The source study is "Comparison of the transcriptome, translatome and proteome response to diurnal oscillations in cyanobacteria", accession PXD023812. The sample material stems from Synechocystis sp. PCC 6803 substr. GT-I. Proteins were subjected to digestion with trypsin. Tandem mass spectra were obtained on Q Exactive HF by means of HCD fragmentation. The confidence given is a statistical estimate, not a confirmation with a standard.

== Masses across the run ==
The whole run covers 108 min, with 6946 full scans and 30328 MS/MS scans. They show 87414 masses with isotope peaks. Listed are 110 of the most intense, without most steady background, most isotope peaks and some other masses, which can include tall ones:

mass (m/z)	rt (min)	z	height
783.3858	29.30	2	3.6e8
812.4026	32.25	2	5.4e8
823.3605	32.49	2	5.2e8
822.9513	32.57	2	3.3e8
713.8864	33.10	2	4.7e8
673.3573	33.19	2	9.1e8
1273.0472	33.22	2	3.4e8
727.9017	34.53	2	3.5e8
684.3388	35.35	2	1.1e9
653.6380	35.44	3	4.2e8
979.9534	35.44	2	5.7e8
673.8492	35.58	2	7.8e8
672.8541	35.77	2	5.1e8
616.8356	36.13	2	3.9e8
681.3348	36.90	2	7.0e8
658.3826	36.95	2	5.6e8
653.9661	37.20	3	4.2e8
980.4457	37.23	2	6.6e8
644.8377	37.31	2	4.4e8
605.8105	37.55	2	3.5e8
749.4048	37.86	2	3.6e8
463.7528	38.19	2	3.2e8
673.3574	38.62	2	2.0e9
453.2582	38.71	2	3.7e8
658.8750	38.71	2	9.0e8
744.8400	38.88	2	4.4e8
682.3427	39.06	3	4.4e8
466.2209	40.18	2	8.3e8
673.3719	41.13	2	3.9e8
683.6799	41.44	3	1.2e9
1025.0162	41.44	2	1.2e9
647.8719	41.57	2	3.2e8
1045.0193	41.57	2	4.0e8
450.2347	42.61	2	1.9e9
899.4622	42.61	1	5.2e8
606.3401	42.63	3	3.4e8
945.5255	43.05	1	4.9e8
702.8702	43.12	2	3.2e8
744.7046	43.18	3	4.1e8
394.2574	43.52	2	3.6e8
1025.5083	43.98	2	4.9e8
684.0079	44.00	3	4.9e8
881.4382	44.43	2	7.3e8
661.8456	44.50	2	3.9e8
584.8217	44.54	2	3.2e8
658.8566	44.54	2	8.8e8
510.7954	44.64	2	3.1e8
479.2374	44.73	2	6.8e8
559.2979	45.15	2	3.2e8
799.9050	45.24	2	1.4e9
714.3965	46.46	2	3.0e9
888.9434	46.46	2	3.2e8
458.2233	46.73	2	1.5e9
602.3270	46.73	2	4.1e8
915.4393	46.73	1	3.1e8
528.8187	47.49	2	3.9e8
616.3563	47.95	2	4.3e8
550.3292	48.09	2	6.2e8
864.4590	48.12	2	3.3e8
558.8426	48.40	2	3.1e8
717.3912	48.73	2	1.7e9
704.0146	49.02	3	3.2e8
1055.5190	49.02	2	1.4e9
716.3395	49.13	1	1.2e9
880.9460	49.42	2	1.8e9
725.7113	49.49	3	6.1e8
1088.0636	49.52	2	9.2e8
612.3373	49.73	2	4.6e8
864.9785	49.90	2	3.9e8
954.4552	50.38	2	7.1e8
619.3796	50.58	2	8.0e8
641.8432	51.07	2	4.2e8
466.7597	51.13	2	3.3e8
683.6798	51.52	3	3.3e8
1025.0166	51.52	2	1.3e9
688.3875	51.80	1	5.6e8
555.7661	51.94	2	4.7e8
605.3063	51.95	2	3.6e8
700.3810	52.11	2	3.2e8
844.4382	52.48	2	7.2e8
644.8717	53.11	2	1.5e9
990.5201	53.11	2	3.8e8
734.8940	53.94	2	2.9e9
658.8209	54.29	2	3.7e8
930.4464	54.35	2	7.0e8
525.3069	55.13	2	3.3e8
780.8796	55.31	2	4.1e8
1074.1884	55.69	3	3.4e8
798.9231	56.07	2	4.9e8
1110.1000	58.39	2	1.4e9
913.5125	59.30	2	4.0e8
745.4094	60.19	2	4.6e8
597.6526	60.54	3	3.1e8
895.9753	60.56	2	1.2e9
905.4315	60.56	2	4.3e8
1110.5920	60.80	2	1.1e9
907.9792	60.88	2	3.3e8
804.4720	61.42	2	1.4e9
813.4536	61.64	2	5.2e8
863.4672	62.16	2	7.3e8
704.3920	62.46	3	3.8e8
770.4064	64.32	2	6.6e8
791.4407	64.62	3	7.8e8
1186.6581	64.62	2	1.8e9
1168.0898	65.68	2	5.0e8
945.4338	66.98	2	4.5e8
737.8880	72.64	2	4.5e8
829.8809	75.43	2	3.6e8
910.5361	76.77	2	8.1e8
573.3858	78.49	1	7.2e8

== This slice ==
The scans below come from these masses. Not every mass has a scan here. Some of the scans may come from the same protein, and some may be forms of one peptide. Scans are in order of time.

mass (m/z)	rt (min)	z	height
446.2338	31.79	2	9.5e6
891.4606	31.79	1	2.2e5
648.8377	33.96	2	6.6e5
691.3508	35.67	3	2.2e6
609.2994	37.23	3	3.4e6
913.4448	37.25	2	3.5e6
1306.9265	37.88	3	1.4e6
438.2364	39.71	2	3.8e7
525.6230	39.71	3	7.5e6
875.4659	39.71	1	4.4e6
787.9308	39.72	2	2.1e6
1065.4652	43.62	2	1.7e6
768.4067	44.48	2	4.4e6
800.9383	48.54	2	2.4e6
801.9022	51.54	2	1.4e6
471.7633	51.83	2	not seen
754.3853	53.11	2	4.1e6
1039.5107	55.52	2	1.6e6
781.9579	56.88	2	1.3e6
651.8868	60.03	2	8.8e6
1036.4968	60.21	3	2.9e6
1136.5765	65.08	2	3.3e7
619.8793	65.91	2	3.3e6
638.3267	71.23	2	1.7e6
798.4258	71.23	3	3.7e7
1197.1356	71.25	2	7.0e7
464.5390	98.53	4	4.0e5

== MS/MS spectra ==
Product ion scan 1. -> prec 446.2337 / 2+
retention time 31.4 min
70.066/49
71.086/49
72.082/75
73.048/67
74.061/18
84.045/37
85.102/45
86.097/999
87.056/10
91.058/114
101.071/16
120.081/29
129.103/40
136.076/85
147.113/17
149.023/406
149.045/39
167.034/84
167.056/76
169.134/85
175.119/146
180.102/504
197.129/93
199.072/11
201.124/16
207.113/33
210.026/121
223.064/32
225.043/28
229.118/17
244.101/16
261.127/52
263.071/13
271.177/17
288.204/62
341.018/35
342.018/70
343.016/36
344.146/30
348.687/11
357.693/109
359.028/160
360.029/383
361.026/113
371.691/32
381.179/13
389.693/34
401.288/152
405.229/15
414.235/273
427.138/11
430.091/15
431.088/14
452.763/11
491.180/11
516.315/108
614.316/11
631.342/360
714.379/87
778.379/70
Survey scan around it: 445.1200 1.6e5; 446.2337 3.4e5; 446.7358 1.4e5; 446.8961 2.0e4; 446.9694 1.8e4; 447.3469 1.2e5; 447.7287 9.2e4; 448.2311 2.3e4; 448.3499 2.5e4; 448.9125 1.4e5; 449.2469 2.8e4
Interpreted peaks: 175.119 y1, 288.204 y2, 401.288 y3, 516.315 y4, 631.342 y5, 778.379 y6, 389.693 y6^2, 261.127 b2, 491.180 b4, 271.177 y2-NH3, 614.316 y5-NH3, 714.379 y6-CH4SO, 357.693 y6-CH4SO^2, 381.179 y6-NH3^2, 197.129 b2-CH4SO, 414.235 precursor-CH4SO^2, 344.146 int. DDI, 86.097 immonium L/I
Likeliest peptide: LM(ox)DDIIR
Posterior probability: 99%
Runners-up: none in contention
Protein: Sll0788 protein (sll0788, Q55943)

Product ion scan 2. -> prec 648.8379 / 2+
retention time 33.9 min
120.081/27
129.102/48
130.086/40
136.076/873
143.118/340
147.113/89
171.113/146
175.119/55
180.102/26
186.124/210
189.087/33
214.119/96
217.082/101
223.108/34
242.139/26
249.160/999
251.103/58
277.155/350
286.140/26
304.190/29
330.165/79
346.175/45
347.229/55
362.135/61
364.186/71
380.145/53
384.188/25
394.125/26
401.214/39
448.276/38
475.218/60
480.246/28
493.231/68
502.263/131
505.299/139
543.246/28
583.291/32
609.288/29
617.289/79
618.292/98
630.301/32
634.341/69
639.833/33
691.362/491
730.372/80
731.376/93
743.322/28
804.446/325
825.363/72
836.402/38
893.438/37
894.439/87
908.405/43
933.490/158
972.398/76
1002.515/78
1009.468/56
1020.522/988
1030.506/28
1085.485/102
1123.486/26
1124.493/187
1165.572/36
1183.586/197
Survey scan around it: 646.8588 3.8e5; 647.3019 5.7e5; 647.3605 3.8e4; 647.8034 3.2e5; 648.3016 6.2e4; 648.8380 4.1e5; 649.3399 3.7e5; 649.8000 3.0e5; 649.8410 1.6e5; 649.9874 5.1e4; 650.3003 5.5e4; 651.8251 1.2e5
Interpreted peaks: 147.113 y1, 347.229 y3, 448.276 y4, 505.299 y5, 634.341 y6, 691.362 y7, 804.446 y8, 933.490 y9, 1020.522 y10, 1183.586 y11, 277.155 b2, 364.186 b3, 493.231 b4, 129.102 y1-H2O, 130.086 y1-NH3, 1002.515 y10-H2O, 1165.572 y11-H2O, 583.291 y11-H2O^2, 346.175 b3-H2O, 475.218 b4-H2O, 249.160 a2, 639.833 precursor-H2O^2, 189.087 int. TS, 217.082 int. SE, 223.108 int. YS-CO, 251.103 int. YS, 330.165 int. SEL, 362.135 int. YSE-H2O, 380.145 int. YSE, 136.076 immonium Y
Likeliest peptide: IYSELGEGTSIK
Posterior probability: 99%
Runners-up: none in contention
Protein: histidine kinase (slr6001, Q6YS03)
Probable co-eluting peptide: AVDDYIDTPER, 2+, precursor 647.30. Ions: 171.113 b2, 175.119 y1, 286.140 b3, 401.214 y3, 502.263 y4, 617.289 y5, 730.372 y6, 893.438 y7, 1123.486 y9

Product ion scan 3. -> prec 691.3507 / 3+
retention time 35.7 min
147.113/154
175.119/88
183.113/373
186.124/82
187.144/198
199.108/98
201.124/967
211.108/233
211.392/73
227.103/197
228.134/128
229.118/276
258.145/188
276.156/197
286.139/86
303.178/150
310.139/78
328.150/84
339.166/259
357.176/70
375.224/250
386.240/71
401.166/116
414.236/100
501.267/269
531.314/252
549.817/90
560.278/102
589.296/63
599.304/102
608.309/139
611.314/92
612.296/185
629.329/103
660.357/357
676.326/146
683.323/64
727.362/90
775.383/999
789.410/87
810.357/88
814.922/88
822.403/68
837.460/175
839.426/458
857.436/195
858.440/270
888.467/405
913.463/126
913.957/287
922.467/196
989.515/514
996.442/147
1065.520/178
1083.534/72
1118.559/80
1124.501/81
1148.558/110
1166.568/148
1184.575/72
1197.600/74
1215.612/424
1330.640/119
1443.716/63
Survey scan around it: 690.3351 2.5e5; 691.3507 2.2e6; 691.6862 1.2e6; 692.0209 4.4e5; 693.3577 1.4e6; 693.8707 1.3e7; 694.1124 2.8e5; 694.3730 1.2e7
Interpreted peaks: 147.113 y1, 276.156 y2, 375.224 y3, 531.314 y5, 660.357 y6, 775.383 y7, 888.467 y8, 989.515 y9, 1118.559 y10, 1215.612 y11, 608.309 y11^2, 1330.640 y12, 1443.716 y13, 814.922 y15^2, 858.440 y16^2, 922.467 y17^2, 229.118 b2, 357.176 b3, 629.329 b6, 857.436 b8, 1083.534 b10, 1184.575 b11, 258.145 y2-H2O, 1197.600 y11-H2O, 599.304 y11-H2O^2, 913.463 y17-H2O^2, 913.957 y17-NH3^2, 211.108 b2-H2O, 339.166 b3-H2O, 611.314 b6-H2O, 612.296 b6-NH3, 839.426 b8-H2O, 1065.520 b10-H2O, 1166.568 b11-H2O, 201.124 a2, 186.124 int. GK, 199.108 int. PE-CO, 227.103 int. PE, 228.134 int. VQ, 286.139 int. EGV, 310.139 int. PET-H2O, 328.150 int. PET, 386.240 int. SGKL, 401.166 int. DEGV, 414.236 int. GKLD
Likeliest peptide: EVQSGKLDPETIDEGVVEK
Posterior probability: 99%
Runners-up: none in contention
Protein: Isoprenyl transferase (uppS, Q55482)

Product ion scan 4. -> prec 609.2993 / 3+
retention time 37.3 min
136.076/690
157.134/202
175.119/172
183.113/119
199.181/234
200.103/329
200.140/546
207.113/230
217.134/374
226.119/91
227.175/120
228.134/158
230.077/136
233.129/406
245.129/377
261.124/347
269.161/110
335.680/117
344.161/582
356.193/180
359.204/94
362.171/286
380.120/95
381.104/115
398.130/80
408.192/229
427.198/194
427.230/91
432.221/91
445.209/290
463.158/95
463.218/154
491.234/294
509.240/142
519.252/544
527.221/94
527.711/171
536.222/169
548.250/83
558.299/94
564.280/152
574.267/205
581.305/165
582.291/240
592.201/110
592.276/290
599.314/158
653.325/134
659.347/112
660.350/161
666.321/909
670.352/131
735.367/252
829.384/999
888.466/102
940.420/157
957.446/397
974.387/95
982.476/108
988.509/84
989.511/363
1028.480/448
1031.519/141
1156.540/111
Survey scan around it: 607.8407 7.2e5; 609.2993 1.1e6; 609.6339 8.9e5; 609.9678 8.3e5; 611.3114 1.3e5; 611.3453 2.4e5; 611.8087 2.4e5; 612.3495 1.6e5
Interpreted peaks: 175.119 y1, 432.221 y3, 519.252 y4, 666.321 y5, 829.384 y6, 957.446 y7, 1028.480 y8, 1156.540 y9, 228.134 b2, 356.193 b3, 427.230 b4, 599.314 b6, 670.352 b7, 940.420 y7-NH3, 581.305 b6-H2O, 582.291 b6-NH3, 653.325 b7-NH3, 200.140 a2, 200.103 int. QA, 136.076 immonium Y
Likeliest peptide: NLQATAAQAQYFSQER
Posterior probability: 99%
Runners-up: none in contention
Protein: Slr0250 protein (slr0250, P72709)
Probable co-eluting peptide: LLTDLTAQPSR, 2+, precursor 607.84. Ions: 227.175 b2, 359.204 y3, 558.299 y5, 659.347 y6, 988.509 y9

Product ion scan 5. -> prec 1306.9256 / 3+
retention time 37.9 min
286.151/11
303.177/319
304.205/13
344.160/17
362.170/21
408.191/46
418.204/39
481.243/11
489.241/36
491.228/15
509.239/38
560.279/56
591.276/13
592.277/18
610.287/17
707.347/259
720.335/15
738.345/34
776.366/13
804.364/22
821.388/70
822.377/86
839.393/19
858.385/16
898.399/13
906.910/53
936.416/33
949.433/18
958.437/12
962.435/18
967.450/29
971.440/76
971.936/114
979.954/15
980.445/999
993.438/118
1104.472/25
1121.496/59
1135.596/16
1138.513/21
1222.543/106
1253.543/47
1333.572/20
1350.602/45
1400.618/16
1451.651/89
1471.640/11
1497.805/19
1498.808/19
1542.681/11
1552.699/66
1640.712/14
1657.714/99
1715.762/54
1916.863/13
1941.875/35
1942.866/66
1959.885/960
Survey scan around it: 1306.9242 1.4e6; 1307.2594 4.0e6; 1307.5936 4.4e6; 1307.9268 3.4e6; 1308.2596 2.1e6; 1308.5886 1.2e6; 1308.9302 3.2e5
Interpreted peaks: no ion series assigned
Likeliest peptide: not identified

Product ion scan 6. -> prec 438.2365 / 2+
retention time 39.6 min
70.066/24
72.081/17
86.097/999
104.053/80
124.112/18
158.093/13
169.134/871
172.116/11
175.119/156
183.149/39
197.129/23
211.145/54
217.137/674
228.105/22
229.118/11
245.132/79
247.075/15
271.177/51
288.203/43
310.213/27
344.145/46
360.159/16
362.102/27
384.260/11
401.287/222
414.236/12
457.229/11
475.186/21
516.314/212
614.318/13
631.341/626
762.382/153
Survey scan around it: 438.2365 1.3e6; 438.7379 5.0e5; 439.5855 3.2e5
Relative to scan 1, the neutral mass is about 15.99 Da lighter. Shared peaks include scan 1's y1, y2, y3, y4 and y5. Moved by the same mass: that scan's b2 to 245.132, b4 to 475.186, y6 to 762.382.
Interpreted peaks: 175.119 y1, 288.203 y2, 401.287 y3, 516.314 y4, 631.341 y5, 762.382 y6, 245.132 b2, 360.159 b3, 475.186 b4, 158.093 y1-NH3, 271.177 y2-NH3, 384.260 y3-NH3, 614.318 y5-NH3, 217.137 a2, 229.118 int. DI, 247.075 int. MD, 344.145 int. DDI, 362.102 int. MDD, 457.229 int. DDII, 86.097 immonium L/I, 104.053 immonium M
Likeliest peptide: LMDDIIR
Posterior probability: 99%
Runners-up: none in contention
Protein: Sll0788 protein (sll0788, Q55943)

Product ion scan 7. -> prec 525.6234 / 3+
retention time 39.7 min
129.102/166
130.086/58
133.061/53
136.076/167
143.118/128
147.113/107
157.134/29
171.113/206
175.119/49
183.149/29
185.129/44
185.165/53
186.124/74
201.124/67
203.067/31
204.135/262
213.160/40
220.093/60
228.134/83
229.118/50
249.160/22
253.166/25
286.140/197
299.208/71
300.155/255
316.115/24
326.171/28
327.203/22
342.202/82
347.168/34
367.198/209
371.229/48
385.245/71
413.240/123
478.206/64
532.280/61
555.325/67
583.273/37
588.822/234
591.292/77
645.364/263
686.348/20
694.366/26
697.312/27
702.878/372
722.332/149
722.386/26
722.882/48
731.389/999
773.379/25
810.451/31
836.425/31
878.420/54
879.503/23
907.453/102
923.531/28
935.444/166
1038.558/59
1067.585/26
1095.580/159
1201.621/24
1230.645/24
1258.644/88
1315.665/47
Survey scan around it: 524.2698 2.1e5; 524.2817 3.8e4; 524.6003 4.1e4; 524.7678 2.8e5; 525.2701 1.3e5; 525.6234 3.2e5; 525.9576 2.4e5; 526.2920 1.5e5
Interpreted peaks: 147.113 y1, 204.135 y2, 367.198 y3, 583.273 y5, 697.312 y6, 907.453 y8, 532.280 y9^2, 588.822 y10^2, 645.364 y11^2, 702.878 y12^2, 731.389 y13^2, 171.113 b2, 286.140 b3, 129.102 y1-H2O, 130.086 y1-NH3, 186.124 y2-H2O, 694.366 y12-NH3^2, 722.386 y13-H2O^2, 722.882 y13-NH3^2, 143.118 a2, 201.124 int. DI-CO, 229.118 int. DI, 342.202 int. DIL, 136.076 immonium Y
Likeliest peptide: LGDILRPLNSEYGK
Posterior probability: 99%
Runners-up: none in contention
Protein: Photosystem II reaction center protein H (psbH, P14835)
Probable co-eluting peptide: IGGVMIMGDR, 2+, precursor 524.77. Ions: 175.119 y1, 228.134 b3, 327.203 b4, 347.168 y3, 478.206 y4, 591.292 y5, 722.332 y6, 878.420 y8, 935.444 y9

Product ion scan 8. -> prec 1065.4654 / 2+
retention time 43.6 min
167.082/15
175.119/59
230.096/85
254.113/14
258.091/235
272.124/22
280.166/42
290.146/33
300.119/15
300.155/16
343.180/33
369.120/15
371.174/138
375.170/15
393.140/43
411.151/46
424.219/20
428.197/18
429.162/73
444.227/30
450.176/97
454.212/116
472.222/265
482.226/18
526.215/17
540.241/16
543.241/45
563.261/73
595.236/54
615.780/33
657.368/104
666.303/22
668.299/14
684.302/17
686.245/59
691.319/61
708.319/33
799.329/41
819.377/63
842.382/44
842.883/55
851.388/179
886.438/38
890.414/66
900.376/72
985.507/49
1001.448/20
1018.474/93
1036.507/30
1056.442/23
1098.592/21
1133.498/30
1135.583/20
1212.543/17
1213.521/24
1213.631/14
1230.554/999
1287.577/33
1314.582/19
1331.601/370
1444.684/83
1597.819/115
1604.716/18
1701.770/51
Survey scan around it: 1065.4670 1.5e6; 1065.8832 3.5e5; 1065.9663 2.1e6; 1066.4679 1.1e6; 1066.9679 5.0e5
Interpreted peaks: 175.119 y1, 290.146 y2, 450.176 y3, 563.261 y4, 691.319 y5, 819.377 y6, 890.414 y7, 1018.474 y8, 1133.498 y9, 1230.554 y10, 615.780 y10^2, 1331.601 y11, 666.303 y11^2, 1444.684 y12, 1604.716 y13, 1701.770 y14, 851.388 y14^2, 300.119 b3, 429.162 b4, 526.215 b5, 686.245 b6, 799.329 b7, 900.376 b8, 1001.448 y8-NH3, 1212.543 y10-H2O, 1213.521 y10-NH3, 1314.582 y11-NH3, 842.382 y14-H2O^2, 411.151 b4-H2O, 272.124 a3, 230.096 int. PC(cam)-CO, 258.091 int. PC(cam), 371.174 int. PC(cam)L, 375.170 int. C(cam)LT, 472.222 int. PC(cam)LT, 540.241 int. PDQAQ, 668.299 int. PDQAQQ, 684.302 int. PC(cam)LTPD, 842.883 y14-H2O^2 13C
Likeliest peptide: (pyro)-QSTEPC(cam)LTPDQAQQLC(cam)DR
Posterior probability: 99%
Runners-up: none in contention
Protein: Diaminopimelate epimerase (dapF, P74667)

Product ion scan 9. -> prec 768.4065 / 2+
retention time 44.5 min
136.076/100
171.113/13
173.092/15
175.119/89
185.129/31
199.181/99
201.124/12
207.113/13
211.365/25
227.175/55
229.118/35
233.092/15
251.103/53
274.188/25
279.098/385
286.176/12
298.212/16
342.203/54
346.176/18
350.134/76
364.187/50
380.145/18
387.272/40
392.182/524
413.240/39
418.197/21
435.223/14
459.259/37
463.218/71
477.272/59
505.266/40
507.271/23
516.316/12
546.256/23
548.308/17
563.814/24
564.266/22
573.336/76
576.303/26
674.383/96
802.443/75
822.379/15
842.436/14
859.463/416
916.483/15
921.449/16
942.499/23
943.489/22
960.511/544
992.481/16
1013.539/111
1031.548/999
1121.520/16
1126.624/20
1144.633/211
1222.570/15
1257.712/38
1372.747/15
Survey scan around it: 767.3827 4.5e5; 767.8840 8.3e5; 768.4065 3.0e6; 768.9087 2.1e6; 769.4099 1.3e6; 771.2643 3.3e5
Interpreted peaks: 175.119 y1, 274.188 y2, 387.272 y3, 516.316 y4, 573.336 y5, 674.383 y6, 802.443 y7, 859.463 y8, 960.511 y9, 1031.548 y10, 1144.633 y11, 1257.712 y12, 1372.747 y13, 279.098 b2, 392.182 b3, 505.266 b4, 576.303 b5, 842.436 y8-NH3, 942.499 y9-H2O, 943.489 y9-NH3, 1013.539 y10-H2O, 507.271 y10-H2O^2, 1126.624 y11-H2O, 563.814 y11-H2O^2, 251.103 a2, 364.187 a3, 477.272 a4, 548.308 a5, 173.092 int. AT, 185.129 int. IA, 199.181 int. LI-CO, 201.124 int. DL-CO, 227.175 int. LI, 229.118 int. DL, 286.176 int. IAT, 298.212 int. LIA, 342.203 int. DLI, 413.240 int. DLIA, 136.076 immonium Y
Likeliest peptide: YDLIATGQTGELVR
Posterior probability: 99%
Runners-up: none in contention
Protein: Uncharacterized protein sll0036 (sll0036, Q55452)

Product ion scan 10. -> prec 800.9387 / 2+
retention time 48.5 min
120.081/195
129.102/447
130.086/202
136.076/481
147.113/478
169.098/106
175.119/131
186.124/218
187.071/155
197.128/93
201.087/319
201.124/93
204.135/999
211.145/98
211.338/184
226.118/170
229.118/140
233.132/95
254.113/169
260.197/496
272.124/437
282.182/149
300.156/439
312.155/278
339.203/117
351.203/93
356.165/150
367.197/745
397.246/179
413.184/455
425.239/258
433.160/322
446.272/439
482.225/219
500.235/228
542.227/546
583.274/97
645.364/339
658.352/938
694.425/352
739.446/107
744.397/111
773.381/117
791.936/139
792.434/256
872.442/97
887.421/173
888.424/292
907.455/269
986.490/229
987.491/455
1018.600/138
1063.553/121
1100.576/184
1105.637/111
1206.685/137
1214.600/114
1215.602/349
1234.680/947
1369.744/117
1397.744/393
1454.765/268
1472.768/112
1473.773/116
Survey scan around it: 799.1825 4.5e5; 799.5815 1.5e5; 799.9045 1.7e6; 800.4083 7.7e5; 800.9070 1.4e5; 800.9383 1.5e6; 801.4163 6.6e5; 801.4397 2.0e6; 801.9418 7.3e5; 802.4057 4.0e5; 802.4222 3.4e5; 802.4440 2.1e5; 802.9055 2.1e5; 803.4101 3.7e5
Interpreted peaks: 147.113 y1, 204.135 y2, 367.197 y3, 583.274 y5, 907.455 y8, 1063.553 y9, 645.364 y11^2, 197.128 b2, 312.155 b3, 425.239 b4, 694.425 b6, 1018.600 b9, 1105.637 b10, 1234.680 b11, 1397.744 b12, 1454.765 b13, 129.102 y1-H2O, 130.086 y1-NH3, 186.124 y2-H2O, 397.246 a4, 1206.685 a11, 1369.744 a12, 791.936 precursor-H2O^2, 201.124 int. DI-CO, 211.145 int. PL, 229.118 int. DI, 136.076 immonium Y, 792.434 precursor-H2O^2 13C
Likeliest peptide: (+26)-LGDILRPLNSEYGK
Posterior probability: 40%
Runners-up: something unlisted, 60%
Protein: Photosystem II reaction center protein H (psbH, P14835), if the peptide is right

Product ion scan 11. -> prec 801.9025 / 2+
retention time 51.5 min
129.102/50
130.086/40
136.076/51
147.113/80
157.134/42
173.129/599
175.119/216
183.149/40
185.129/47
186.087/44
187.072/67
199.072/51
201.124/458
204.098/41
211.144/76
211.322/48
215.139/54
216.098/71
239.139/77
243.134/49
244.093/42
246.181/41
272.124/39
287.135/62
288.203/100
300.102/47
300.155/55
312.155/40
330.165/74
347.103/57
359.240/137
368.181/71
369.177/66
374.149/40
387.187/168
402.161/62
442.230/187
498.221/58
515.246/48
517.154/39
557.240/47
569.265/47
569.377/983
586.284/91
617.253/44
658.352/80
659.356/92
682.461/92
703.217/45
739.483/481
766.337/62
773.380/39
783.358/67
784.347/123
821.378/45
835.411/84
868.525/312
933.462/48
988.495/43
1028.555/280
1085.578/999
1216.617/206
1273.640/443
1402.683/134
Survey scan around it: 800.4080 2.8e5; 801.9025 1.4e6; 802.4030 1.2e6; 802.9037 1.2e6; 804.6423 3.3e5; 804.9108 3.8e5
Interpreted peaks: 175.119 y1, 288.203 y2, 359.240 y3, 569.377 y5, 682.461 y6, 739.483 y7, 868.525 y8, 1028.555 y9, 1085.578 y10, 1216.617 y11, 1273.640 y12, 1402.683 y13, 201.124 b2, 330.165 b3, 387.187 b4, 312.155 b3-H2O, 369.177 b4-H2O, 557.240 b6-H2O, 173.129 a2, 157.134 int. LA-CO, 183.149 int. LP-CO, 185.129 int. LA, 187.072 int. EG, 211.144 int. LP, 215.139 int. LE-CO, 243.134 int. LE, 300.155 int. LEG, 347.103 int. GC(cam)E
Likeliest peptide: SLEGMGC(cam)EGLPLAIR
Posterior probability: 99%
Runners-up: none in contention
Protein: DNA mismatch repair protein MutS (mutS, P73769)

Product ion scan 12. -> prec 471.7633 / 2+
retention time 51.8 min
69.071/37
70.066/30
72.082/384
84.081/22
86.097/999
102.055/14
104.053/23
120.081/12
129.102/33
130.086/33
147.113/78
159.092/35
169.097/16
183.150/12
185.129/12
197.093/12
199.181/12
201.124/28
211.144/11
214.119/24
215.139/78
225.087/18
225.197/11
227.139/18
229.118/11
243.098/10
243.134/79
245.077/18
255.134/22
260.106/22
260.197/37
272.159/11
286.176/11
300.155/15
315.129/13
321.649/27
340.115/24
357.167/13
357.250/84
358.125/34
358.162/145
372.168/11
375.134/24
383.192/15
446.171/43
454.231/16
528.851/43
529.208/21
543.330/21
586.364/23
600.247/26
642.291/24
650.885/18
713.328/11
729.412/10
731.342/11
Interpreted peaks: 147.113 y1, 260.197 y2, 357.250 y3, 543.330 y4, 729.412 y5, 214.119 b2, 129.102 y1-H2O, 130.086 y1-NH3, 197.093 b2-NH3, 183.150 int. PL-CO, 211.144 int. PL, 70.066 immonium P, 72.082 immonium V, 84.081 immonium K-NH3, 86.097 immonium L/I, 159.092 immonium W
Likeliest peptide: VNWWPLK
Posterior probability: 98%
Runners-up: none in contention
Protein: Sll1367 protein (sll1367, P74544)

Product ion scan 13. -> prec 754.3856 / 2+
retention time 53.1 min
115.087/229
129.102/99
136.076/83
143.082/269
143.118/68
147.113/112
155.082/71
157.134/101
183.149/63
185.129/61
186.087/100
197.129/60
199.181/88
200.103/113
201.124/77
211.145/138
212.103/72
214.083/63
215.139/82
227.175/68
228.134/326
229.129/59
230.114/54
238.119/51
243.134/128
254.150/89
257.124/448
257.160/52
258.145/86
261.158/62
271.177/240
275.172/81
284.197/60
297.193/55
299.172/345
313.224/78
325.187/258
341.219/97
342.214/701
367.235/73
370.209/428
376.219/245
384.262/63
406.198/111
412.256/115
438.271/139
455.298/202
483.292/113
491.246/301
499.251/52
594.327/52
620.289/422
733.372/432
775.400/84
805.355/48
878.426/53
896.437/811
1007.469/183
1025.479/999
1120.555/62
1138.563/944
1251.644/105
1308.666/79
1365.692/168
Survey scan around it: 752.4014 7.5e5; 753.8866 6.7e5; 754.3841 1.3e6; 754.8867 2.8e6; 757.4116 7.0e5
Interpreted peaks: 147.113 y1, 275.172 y2, 376.219 y3, 491.246 y4, 620.289 y5, 733.372 y6, 896.437 y7, 1025.479 y8, 1138.563 y9, 1251.644 y10, 1308.666 y11, 1365.692 y12, 143.082 b2, 200.103 b3, 257.124 b4, 370.209 b5, 483.292 b6, 775.400 b8, 129.102 y1-H2O, 257.160 y2-H2O, 258.145 y2-NH3, 878.426 y7-H2O, 1007.469 y8-H2O, 1120.555 y9-H2O, 594.327 b7-H2O, 115.087 a2, 229.129 a4, 342.214 a5, 455.298 a6, 186.087 int. AGG, 199.181 int. LL-CO, 212.103 int. TQ-H2O, 215.139 int. LE-CO, 227.175 int. LL, 228.134 int. GGL, 230.114 int. TQ, 243.134 int. LE, 284.197 int. GLL, 299.172 int. AGGL, 341.219 int. GGLL, 406.198 int. LEY, 136.076 immonium Y
Likeliest peptide: AAGGLLEYIEDTQK
Posterior probability: 99%
Runners-up: none in contention
Protein: DNA mismatch repair protein MutS (mutS, P73769)

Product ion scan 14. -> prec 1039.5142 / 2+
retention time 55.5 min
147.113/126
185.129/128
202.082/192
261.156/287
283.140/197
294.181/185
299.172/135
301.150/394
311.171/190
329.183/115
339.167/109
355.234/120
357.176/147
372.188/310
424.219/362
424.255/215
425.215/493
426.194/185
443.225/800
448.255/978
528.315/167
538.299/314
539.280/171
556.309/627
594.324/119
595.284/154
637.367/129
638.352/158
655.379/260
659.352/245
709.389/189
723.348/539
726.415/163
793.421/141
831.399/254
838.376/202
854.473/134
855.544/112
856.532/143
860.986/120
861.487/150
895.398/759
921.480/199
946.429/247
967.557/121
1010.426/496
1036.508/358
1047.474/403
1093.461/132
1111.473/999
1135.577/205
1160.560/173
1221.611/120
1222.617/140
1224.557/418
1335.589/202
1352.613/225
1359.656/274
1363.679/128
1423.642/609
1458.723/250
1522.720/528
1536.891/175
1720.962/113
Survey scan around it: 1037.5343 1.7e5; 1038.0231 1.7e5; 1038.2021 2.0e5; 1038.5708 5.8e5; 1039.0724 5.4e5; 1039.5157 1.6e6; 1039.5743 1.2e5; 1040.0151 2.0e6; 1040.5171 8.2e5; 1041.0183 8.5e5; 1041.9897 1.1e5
Interpreted peaks: 147.113 y1, 294.181 y2, 448.255 y4, 723.348 y7, 838.376 y8, 895.398 y9, 1010.426 y10, 1111.473 y11, 1224.557 y12, 1352.613 y13, 1423.642 y14, 1522.720 y15, 202.082 b2, 301.150 b3, 372.188 b4, 443.225 b5, 556.309 b6, 655.379 b7, 726.415 b8, 854.473 b9, 967.557 b10, 659.352 y7-CH4SO, 831.399 y9-CH4SO, 946.429 y10-CH4SO, 1047.474 y11-CH4SO, 1093.461 y11-H2O, 1160.560 y12-CH4SO, 1335.589 y13-NH3, 1359.656 y14-CH4SO, 1458.723 y15-CH4SO, 283.140 b3-H2O, 425.215 b5-H2O, 426.194 b5-NH3, 538.299 b6-H2O, 539.280 b6-NH3, 637.367 b7-H2O, 638.352 b7-NH3, 709.389 b8-NH3, 528.315 a6, 185.129 int. AI, 299.172 int. VAQ, 329.183 int. SVAA, 355.234 int. VAAI
Likeliest peptide: NSVAAIVAQITN(deam)GN(deam)GAM(ox)PGFK
Posterior probability: 99%
Runners-up: none in contention
Protein: Cytochrome c6 (petJ, P46445)

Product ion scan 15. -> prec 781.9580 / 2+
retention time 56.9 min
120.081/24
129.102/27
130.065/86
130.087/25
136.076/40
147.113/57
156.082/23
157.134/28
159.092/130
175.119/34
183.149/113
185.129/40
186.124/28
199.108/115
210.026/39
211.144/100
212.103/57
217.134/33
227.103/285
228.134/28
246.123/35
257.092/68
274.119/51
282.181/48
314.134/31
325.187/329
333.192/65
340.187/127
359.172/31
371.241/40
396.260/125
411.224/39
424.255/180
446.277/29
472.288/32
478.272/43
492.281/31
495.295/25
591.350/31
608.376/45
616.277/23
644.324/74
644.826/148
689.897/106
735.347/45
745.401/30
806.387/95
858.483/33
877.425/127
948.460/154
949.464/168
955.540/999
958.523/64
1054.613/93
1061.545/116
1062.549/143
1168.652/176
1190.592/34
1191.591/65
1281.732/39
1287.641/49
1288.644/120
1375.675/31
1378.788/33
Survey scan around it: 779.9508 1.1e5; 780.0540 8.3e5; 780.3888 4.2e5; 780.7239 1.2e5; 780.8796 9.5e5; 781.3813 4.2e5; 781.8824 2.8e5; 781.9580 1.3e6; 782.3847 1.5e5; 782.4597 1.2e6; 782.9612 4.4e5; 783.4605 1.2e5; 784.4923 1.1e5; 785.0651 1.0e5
Interpreted peaks: 175.119 y1, 371.241 y3, 472.288 y4, 745.401 y6, 858.483 y7, 955.540 y8, 478.272 y8^2, 1054.613 y9, 1168.652 y10, 1281.732 y11, 1378.788 y12, 689.897 y12^2, 185.129 b2, 282.181 b3, 608.376 b6, 492.281 b5-NH3, 591.350 b6-NH3, 157.134 a2, 325.187 int. PLN, 424.255 int. PLNV
Likeliest peptide: LAPLNVPIC(cam)LTPVR
Posterior probability: 99%
Runners-up: none in contention
Protein: Sll7044 protein (sll7044, Q6ZEF4)

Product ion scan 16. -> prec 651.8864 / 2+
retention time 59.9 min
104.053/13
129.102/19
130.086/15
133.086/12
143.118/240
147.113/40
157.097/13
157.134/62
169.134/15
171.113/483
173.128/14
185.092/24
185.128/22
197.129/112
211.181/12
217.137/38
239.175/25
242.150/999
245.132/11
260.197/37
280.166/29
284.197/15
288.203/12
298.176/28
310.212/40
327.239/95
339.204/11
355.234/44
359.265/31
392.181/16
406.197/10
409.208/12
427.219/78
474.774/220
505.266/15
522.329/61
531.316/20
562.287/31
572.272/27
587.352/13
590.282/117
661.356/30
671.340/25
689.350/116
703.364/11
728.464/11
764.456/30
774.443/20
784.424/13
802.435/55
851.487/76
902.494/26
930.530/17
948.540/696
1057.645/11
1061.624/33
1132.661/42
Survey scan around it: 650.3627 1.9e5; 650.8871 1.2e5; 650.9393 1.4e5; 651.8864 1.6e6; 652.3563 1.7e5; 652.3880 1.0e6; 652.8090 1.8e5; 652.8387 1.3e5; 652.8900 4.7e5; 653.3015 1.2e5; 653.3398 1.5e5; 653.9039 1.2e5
Interpreted peaks: 147.113 y1, 260.197 y2, 359.265 y3, 522.329 y4, 764.456 y6, 851.487 y7, 948.540 y8, 474.774 y8^2, 1061.624 y9, 531.316 y9^2, 1132.661 y10, 171.113 b2, 242.150 b3, 355.234 b4, 129.102 y1-H2O, 130.086 y1-NH3, 930.530 y8-H2O, 143.118 a2, 327.239 a4, 157.097 int. PS-CO, 157.134 int. LA-CO, 185.092 int. PS, 185.128 int. LA, 280.166 int. LPS-H2O, 298.176 int. LPS, 392.181 int. EYV, 406.197 int. LEY, 427.219 int. PSLE, 505.266 int. LEYV, 590.282 int. PSLEY, 689.350 int. PSLEYV
Likeliest peptide: GLALPSLEYVLK
Posterior probability: 99%
Runners-up: none in contention
Protein: Glycine--tRNA ligase alpha subunit (glyQ, Q55716)

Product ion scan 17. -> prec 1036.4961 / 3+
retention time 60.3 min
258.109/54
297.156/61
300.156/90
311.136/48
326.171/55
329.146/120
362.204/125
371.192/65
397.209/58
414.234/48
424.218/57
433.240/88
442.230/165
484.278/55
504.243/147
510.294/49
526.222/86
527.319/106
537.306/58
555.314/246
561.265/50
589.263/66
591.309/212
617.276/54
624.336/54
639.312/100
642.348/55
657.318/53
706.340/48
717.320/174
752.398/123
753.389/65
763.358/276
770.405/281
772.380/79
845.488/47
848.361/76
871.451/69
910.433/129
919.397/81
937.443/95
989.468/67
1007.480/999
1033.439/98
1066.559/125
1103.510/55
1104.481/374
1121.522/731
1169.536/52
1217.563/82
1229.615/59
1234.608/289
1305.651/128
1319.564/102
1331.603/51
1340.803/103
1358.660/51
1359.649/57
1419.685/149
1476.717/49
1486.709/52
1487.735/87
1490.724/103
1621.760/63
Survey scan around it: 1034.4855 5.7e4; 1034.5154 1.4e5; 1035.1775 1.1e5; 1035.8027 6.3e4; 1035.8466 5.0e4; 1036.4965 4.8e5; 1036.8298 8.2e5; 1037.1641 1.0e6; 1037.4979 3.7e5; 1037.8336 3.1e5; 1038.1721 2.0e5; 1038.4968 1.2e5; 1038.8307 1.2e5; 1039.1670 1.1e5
Interpreted peaks: 362.204 y3, 433.240 y4, 591.309 y6, 706.340 y7, 763.358 y8, 910.433 y9, 1007.480 y10, 504.243 y10^2, 1121.522 y11, 561.265 y11^2, 1234.608 y12, 1305.651 y13, 1419.685 y14, 1490.724 y15, 1621.760 y16, 1169.536 y22^2, 329.146 b4, 442.230 b5, 555.314 b6, 642.348 b7, 770.405 b8, 1066.559 b11, 1229.615 b12, 1358.660 b13, 1486.709 b14, 989.468 y10-H2O, 1103.510 y11-H2O, 311.136 b4-H2O, 424.218 b5-H2O, 537.306 b6-H2O, 624.336 b7-H2O, 752.398 b8-H2O, 414.234 a5, 527.319 a6, 258.109 int. EQ, 297.156 int. PQA, 300.156 int. GEL, 371.192 int. AGEL, 589.263 int. PQAYE, 717.320 int. PQAYEQ
Likeliest peptide: AAGELLSQPQAYEQMANAINPFGDGTASQK
Posterior probability: 99%
Runners-up: none in contention
Protein: UDP-N-acetylglucosamine 2-epimerase (non-hydrolyzing) (slr0624, Q55867)

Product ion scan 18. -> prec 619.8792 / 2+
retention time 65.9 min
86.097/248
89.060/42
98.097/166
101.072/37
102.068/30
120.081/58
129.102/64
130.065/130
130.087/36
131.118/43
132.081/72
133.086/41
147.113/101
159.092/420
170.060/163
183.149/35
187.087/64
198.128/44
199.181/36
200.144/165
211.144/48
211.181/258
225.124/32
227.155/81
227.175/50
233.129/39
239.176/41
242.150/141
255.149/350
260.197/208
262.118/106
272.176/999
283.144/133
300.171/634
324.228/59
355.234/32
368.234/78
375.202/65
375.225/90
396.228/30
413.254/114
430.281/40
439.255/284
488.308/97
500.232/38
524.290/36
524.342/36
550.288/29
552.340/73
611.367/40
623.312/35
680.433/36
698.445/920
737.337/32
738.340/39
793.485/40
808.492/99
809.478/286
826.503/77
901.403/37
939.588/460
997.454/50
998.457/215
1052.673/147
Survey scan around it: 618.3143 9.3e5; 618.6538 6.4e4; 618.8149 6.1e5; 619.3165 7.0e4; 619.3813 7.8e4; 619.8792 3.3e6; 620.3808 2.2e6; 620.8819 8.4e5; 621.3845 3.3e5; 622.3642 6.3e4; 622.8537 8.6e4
Interpreted peaks: 147.113 y1, 260.197 y2, 375.225 y3, 488.308 y4, 698.445 y6, 826.503 y7, 939.588 y8, 1052.673 y9, 300.171 b2, 413.254 b3, 129.102 y1-H2O, 130.087 y1-NH3, 680.433 y6-H2O, 808.492 y7-H2O, 809.478 y7-NH3, 524.290 b4-NH3, 272.176 a2, 611.367 precursor-NH3^2, 183.149 int. PL-CO, 199.181 int. LL-CO, 211.144 int. PL, 227.175 int. LL, 242.150 int. LQ, 324.228 int. PLL, 355.234 int. LLQ, 439.255 int. PLLD, 552.340 int. PLLDL, 86.097 immonium L/I, 101.072 immonium Q, 159.092 immonium W
Likeliest peptide: WLLQPLLDLK
Posterior probability: 99%
Runners-up: none in contention
Protein: DNA mismatch repair protein MutS (mutS, P73769)

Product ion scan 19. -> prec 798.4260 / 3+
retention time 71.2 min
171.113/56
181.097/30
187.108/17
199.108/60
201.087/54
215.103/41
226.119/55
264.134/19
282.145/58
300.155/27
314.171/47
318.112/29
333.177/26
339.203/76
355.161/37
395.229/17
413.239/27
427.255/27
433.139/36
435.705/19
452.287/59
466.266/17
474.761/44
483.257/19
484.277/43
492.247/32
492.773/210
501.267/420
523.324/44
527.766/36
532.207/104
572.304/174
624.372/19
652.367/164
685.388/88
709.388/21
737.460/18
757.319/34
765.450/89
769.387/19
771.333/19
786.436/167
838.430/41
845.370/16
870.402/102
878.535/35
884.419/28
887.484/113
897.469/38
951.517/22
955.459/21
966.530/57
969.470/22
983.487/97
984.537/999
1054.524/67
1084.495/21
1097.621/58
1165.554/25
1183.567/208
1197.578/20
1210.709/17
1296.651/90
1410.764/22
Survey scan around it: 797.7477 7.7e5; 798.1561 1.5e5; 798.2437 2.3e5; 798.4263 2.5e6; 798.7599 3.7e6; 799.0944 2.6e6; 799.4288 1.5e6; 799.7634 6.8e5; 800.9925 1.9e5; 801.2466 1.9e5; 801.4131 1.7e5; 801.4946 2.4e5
Interpreted peaks: 333.177 y3, 501.267 y5, 572.304 y6, 685.388 y7, 786.436 y8, 887.484 y9, 984.537 y10, 492.773 y10^2, 1097.621 y11, 1210.709 y12, 215.103 b2, 532.207 b5, 757.319 b7, 870.402 b8, 983.487 b9, 1054.524 b10, 1183.567 b11, 1296.651 b12, 483.257 y5-H2O, 966.530 y10-H2O, 1165.554 b11-H2O, 187.108 a2, 171.113 int. PT-CO, 181.097 int. PT-H2O, 199.108 int. PT, 201.087 int. AE, 226.119 int. PQ, 282.145 int. PTT-H2O, 300.155 int. PTT, 314.171 int. LAE, 318.112 int. MGE, 339.203 int. PQL, 355.161 int. EPQ, 413.239 int. IPTT, 427.255 int. LLAE, 433.139 int. DMGE, 452.287 int. PQLL, 484.277 int. PTTLA, 523.324 int. PQLLA, 652.367 int. PQLLAE
Likeliest peptide: VDMGEPQLLAELIPTTLAPAGEK
Posterior probability: 99%
Runners-up: none in contention
Protein: Diaminopimelate epimerase (dapF, P74667)

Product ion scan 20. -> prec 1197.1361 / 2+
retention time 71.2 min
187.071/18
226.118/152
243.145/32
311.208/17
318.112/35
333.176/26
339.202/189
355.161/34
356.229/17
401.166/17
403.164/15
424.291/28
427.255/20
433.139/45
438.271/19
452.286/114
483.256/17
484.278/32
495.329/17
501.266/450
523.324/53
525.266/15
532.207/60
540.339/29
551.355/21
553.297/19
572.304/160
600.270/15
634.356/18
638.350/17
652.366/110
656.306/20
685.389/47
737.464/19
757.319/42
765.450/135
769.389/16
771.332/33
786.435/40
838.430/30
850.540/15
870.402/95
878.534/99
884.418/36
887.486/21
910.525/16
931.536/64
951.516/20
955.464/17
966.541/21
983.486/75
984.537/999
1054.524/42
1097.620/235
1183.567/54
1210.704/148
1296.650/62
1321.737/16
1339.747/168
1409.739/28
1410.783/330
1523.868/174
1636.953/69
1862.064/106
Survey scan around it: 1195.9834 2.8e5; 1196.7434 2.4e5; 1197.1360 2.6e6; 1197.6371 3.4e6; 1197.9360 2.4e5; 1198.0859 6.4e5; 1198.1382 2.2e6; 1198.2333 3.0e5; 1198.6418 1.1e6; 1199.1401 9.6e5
Same neutral mass as scan 19, at another charge and at about the same time. Shared peaks include that scan's y5, y6, y7, y8, y9, y10, y11 and y12.
Interpreted peaks: 333.176 y3, 501.266 y5, 572.304 y6, 685.389 y7, 786.435 y8, 887.486 y9, 984.537 y10, 1097.620 y11, 1210.704 y12, 1339.747 y13, 1410.783 y14, 1523.868 y15, 1636.953 y16, 1862.064 y18, 931.536 y18^2, 403.164 b4, 532.207 b5, 757.319 b7, 870.402 b8, 983.486 b9, 1054.524 b10, 1183.567 b11, 1296.650 b12, 1409.739 b13, 483.256 y5-H2O, 1321.737 y13-H2O, 187.071 int. GE, 226.118 int. PQ, 318.112 int. MGE, 339.202 int. PQL, 355.161 int. EPQ, 427.255 int. LLAE, 433.139 int. DMGE, 452.286 int. PQLL, 484.278 int. PTTLA, 523.324 int. PQLLA, 652.366 int. PQLLAE
Likeliest peptide: VDMGEPQLLAELIPTTLAPAGEK
Posterior probability: 99%
Runners-up: none in contention
Protein: Diaminopimelate epimerase (dapF, P74667)

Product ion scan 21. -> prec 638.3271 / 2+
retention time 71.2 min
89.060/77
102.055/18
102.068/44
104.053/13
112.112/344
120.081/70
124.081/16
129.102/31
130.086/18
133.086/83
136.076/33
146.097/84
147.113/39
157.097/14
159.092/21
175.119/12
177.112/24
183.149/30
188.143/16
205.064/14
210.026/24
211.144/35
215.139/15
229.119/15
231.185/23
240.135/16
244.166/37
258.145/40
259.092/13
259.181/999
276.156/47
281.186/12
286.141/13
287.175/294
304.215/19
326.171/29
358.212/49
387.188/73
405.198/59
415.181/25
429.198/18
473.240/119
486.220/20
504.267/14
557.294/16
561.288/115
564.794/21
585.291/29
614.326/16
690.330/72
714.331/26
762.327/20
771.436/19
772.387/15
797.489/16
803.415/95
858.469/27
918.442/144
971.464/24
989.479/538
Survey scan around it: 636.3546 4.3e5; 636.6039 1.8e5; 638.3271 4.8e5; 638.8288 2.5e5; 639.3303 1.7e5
Interpreted peaks: 147.113 y1, 276.156 y2, 405.198 y3, 504.267 y4, 561.288 y5, 690.330 y6, 803.415 y7, 918.442 y8, 989.479 y9, 287.175 b2, 358.212 b3, 473.240 b4, 772.387 b7, 129.102 y1-H2O, 130.086 y1-NH3, 258.145 y2-H2O, 387.188 y3-H2O, 971.464 y9-H2O, 146.097 a1, 259.181 a2, 157.097 int. GV, 229.119 int. DL, 259.092 int. EE, 286.141 int. EGV, 415.181 int. DLEG, 429.198 int. ADLE, 102.055 immonium E, 120.081 immonium F
Likeliest peptide: (+26)-FLADLEGVEEK
Posterior probability: 50%
Runners-up: something unlisted, 50%
Protein: Diaminopimelate epimerase (dapF, P74667), if the peptide is right

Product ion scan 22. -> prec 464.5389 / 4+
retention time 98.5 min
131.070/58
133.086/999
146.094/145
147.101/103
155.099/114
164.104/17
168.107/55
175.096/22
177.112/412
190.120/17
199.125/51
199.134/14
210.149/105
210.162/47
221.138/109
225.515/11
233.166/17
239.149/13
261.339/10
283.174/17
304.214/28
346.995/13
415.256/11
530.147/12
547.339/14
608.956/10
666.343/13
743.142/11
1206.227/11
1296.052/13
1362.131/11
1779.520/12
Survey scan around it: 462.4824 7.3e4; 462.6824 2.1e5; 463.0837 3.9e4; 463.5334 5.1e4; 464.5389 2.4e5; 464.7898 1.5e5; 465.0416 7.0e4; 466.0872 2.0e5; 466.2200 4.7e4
Interpreted peaks: no ion series assigned
Likeliest peptide: no confident match

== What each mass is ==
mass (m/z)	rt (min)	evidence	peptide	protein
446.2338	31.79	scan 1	LM(ox)DDIIR	Sll0788 protein (Q55943)
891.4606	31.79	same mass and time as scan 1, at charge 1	LM(ox)DDIIR	Sll0788 protein (Q55943)
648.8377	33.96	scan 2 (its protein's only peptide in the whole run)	IYSELGEGTSIK	histidine kinase (Q6YS03) (rests on one peptide)
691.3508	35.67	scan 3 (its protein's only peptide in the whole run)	EVQSGKLDPETIDEGVVEK	uppS (rests on one peptide)
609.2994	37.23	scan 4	NLQATAAQAQYFSQER	Slr0250 protein (P72709)
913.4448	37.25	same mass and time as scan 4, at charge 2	NLQATAAQAQYFSQER	Slr0250 protein (P72709)
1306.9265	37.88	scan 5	unknown	-
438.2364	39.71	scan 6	LMDDIIR	Sll0788 protein (Q55943)
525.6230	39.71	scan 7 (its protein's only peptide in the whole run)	LGDILRPLNSEYGK	psbH (rests on one peptide)
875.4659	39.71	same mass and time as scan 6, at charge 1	LMDDIIR	Sll0788 protein (Q55943)
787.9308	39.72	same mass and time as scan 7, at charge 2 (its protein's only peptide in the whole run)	LGDILRPLNSEYGK	psbH (rests on one peptide)
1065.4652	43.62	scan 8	(pyro)-QSTEPC(cam)LTPDQAQQLC(cam)DR	dapF
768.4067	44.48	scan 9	YDLIATGQTGELVR	sll0036
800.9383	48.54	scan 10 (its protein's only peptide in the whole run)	(+26)-LGDILRPLNSEYGK (only a guess)	psbH, if the peptide is right (rests on one peptide)
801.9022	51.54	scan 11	SLEGMGC(cam)EGLPLAIR	mutS
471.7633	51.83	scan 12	VNWWPLK	Sll1367 protein (P74544)
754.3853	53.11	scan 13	AAGGLLEYIEDTQK	mutS
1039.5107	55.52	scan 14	NSVAAIVAQITN(deam)GN(deam)GAM(ox)PGFK	petJ
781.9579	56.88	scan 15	LAPLNVPIC(cam)LTPVR	Sll7044 protein (Q6ZEF4)
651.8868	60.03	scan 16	GLALPSLEYVLK	glyQ
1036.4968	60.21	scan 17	AAGELLSQPQAYEQMANAINPFGDGTASQK	UDP-N-acetylglucosamine 2-epimerase (non-hydrolyzing) (Q55867)
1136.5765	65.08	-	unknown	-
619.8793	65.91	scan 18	WLLQPLLDLK	mutS
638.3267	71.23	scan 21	(+26)-FLADLEGVEEK (uncertain)	dapF, if the peptide is right
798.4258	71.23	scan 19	VDMGEPQLLAELIPTTLAPAGEK	dapF
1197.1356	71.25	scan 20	VDMGEPQLLAELIPTTLAPAGEK	dapF
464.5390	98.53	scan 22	unknown	-

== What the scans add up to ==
- Scans 8, 19 and 20: 2 peptides of Diaminopimelate epimerase (dapF, P74667). These scans cover residues 22-39 and 118-140 of its 279 residues. Scan 21 may belong here too.
- Scans 11, 13 and 18: 3 peptides of DNA mismatch repair protein MutS (mutS, P73769). These scans cover residues 254-282 and 344-353 of its 878 residues.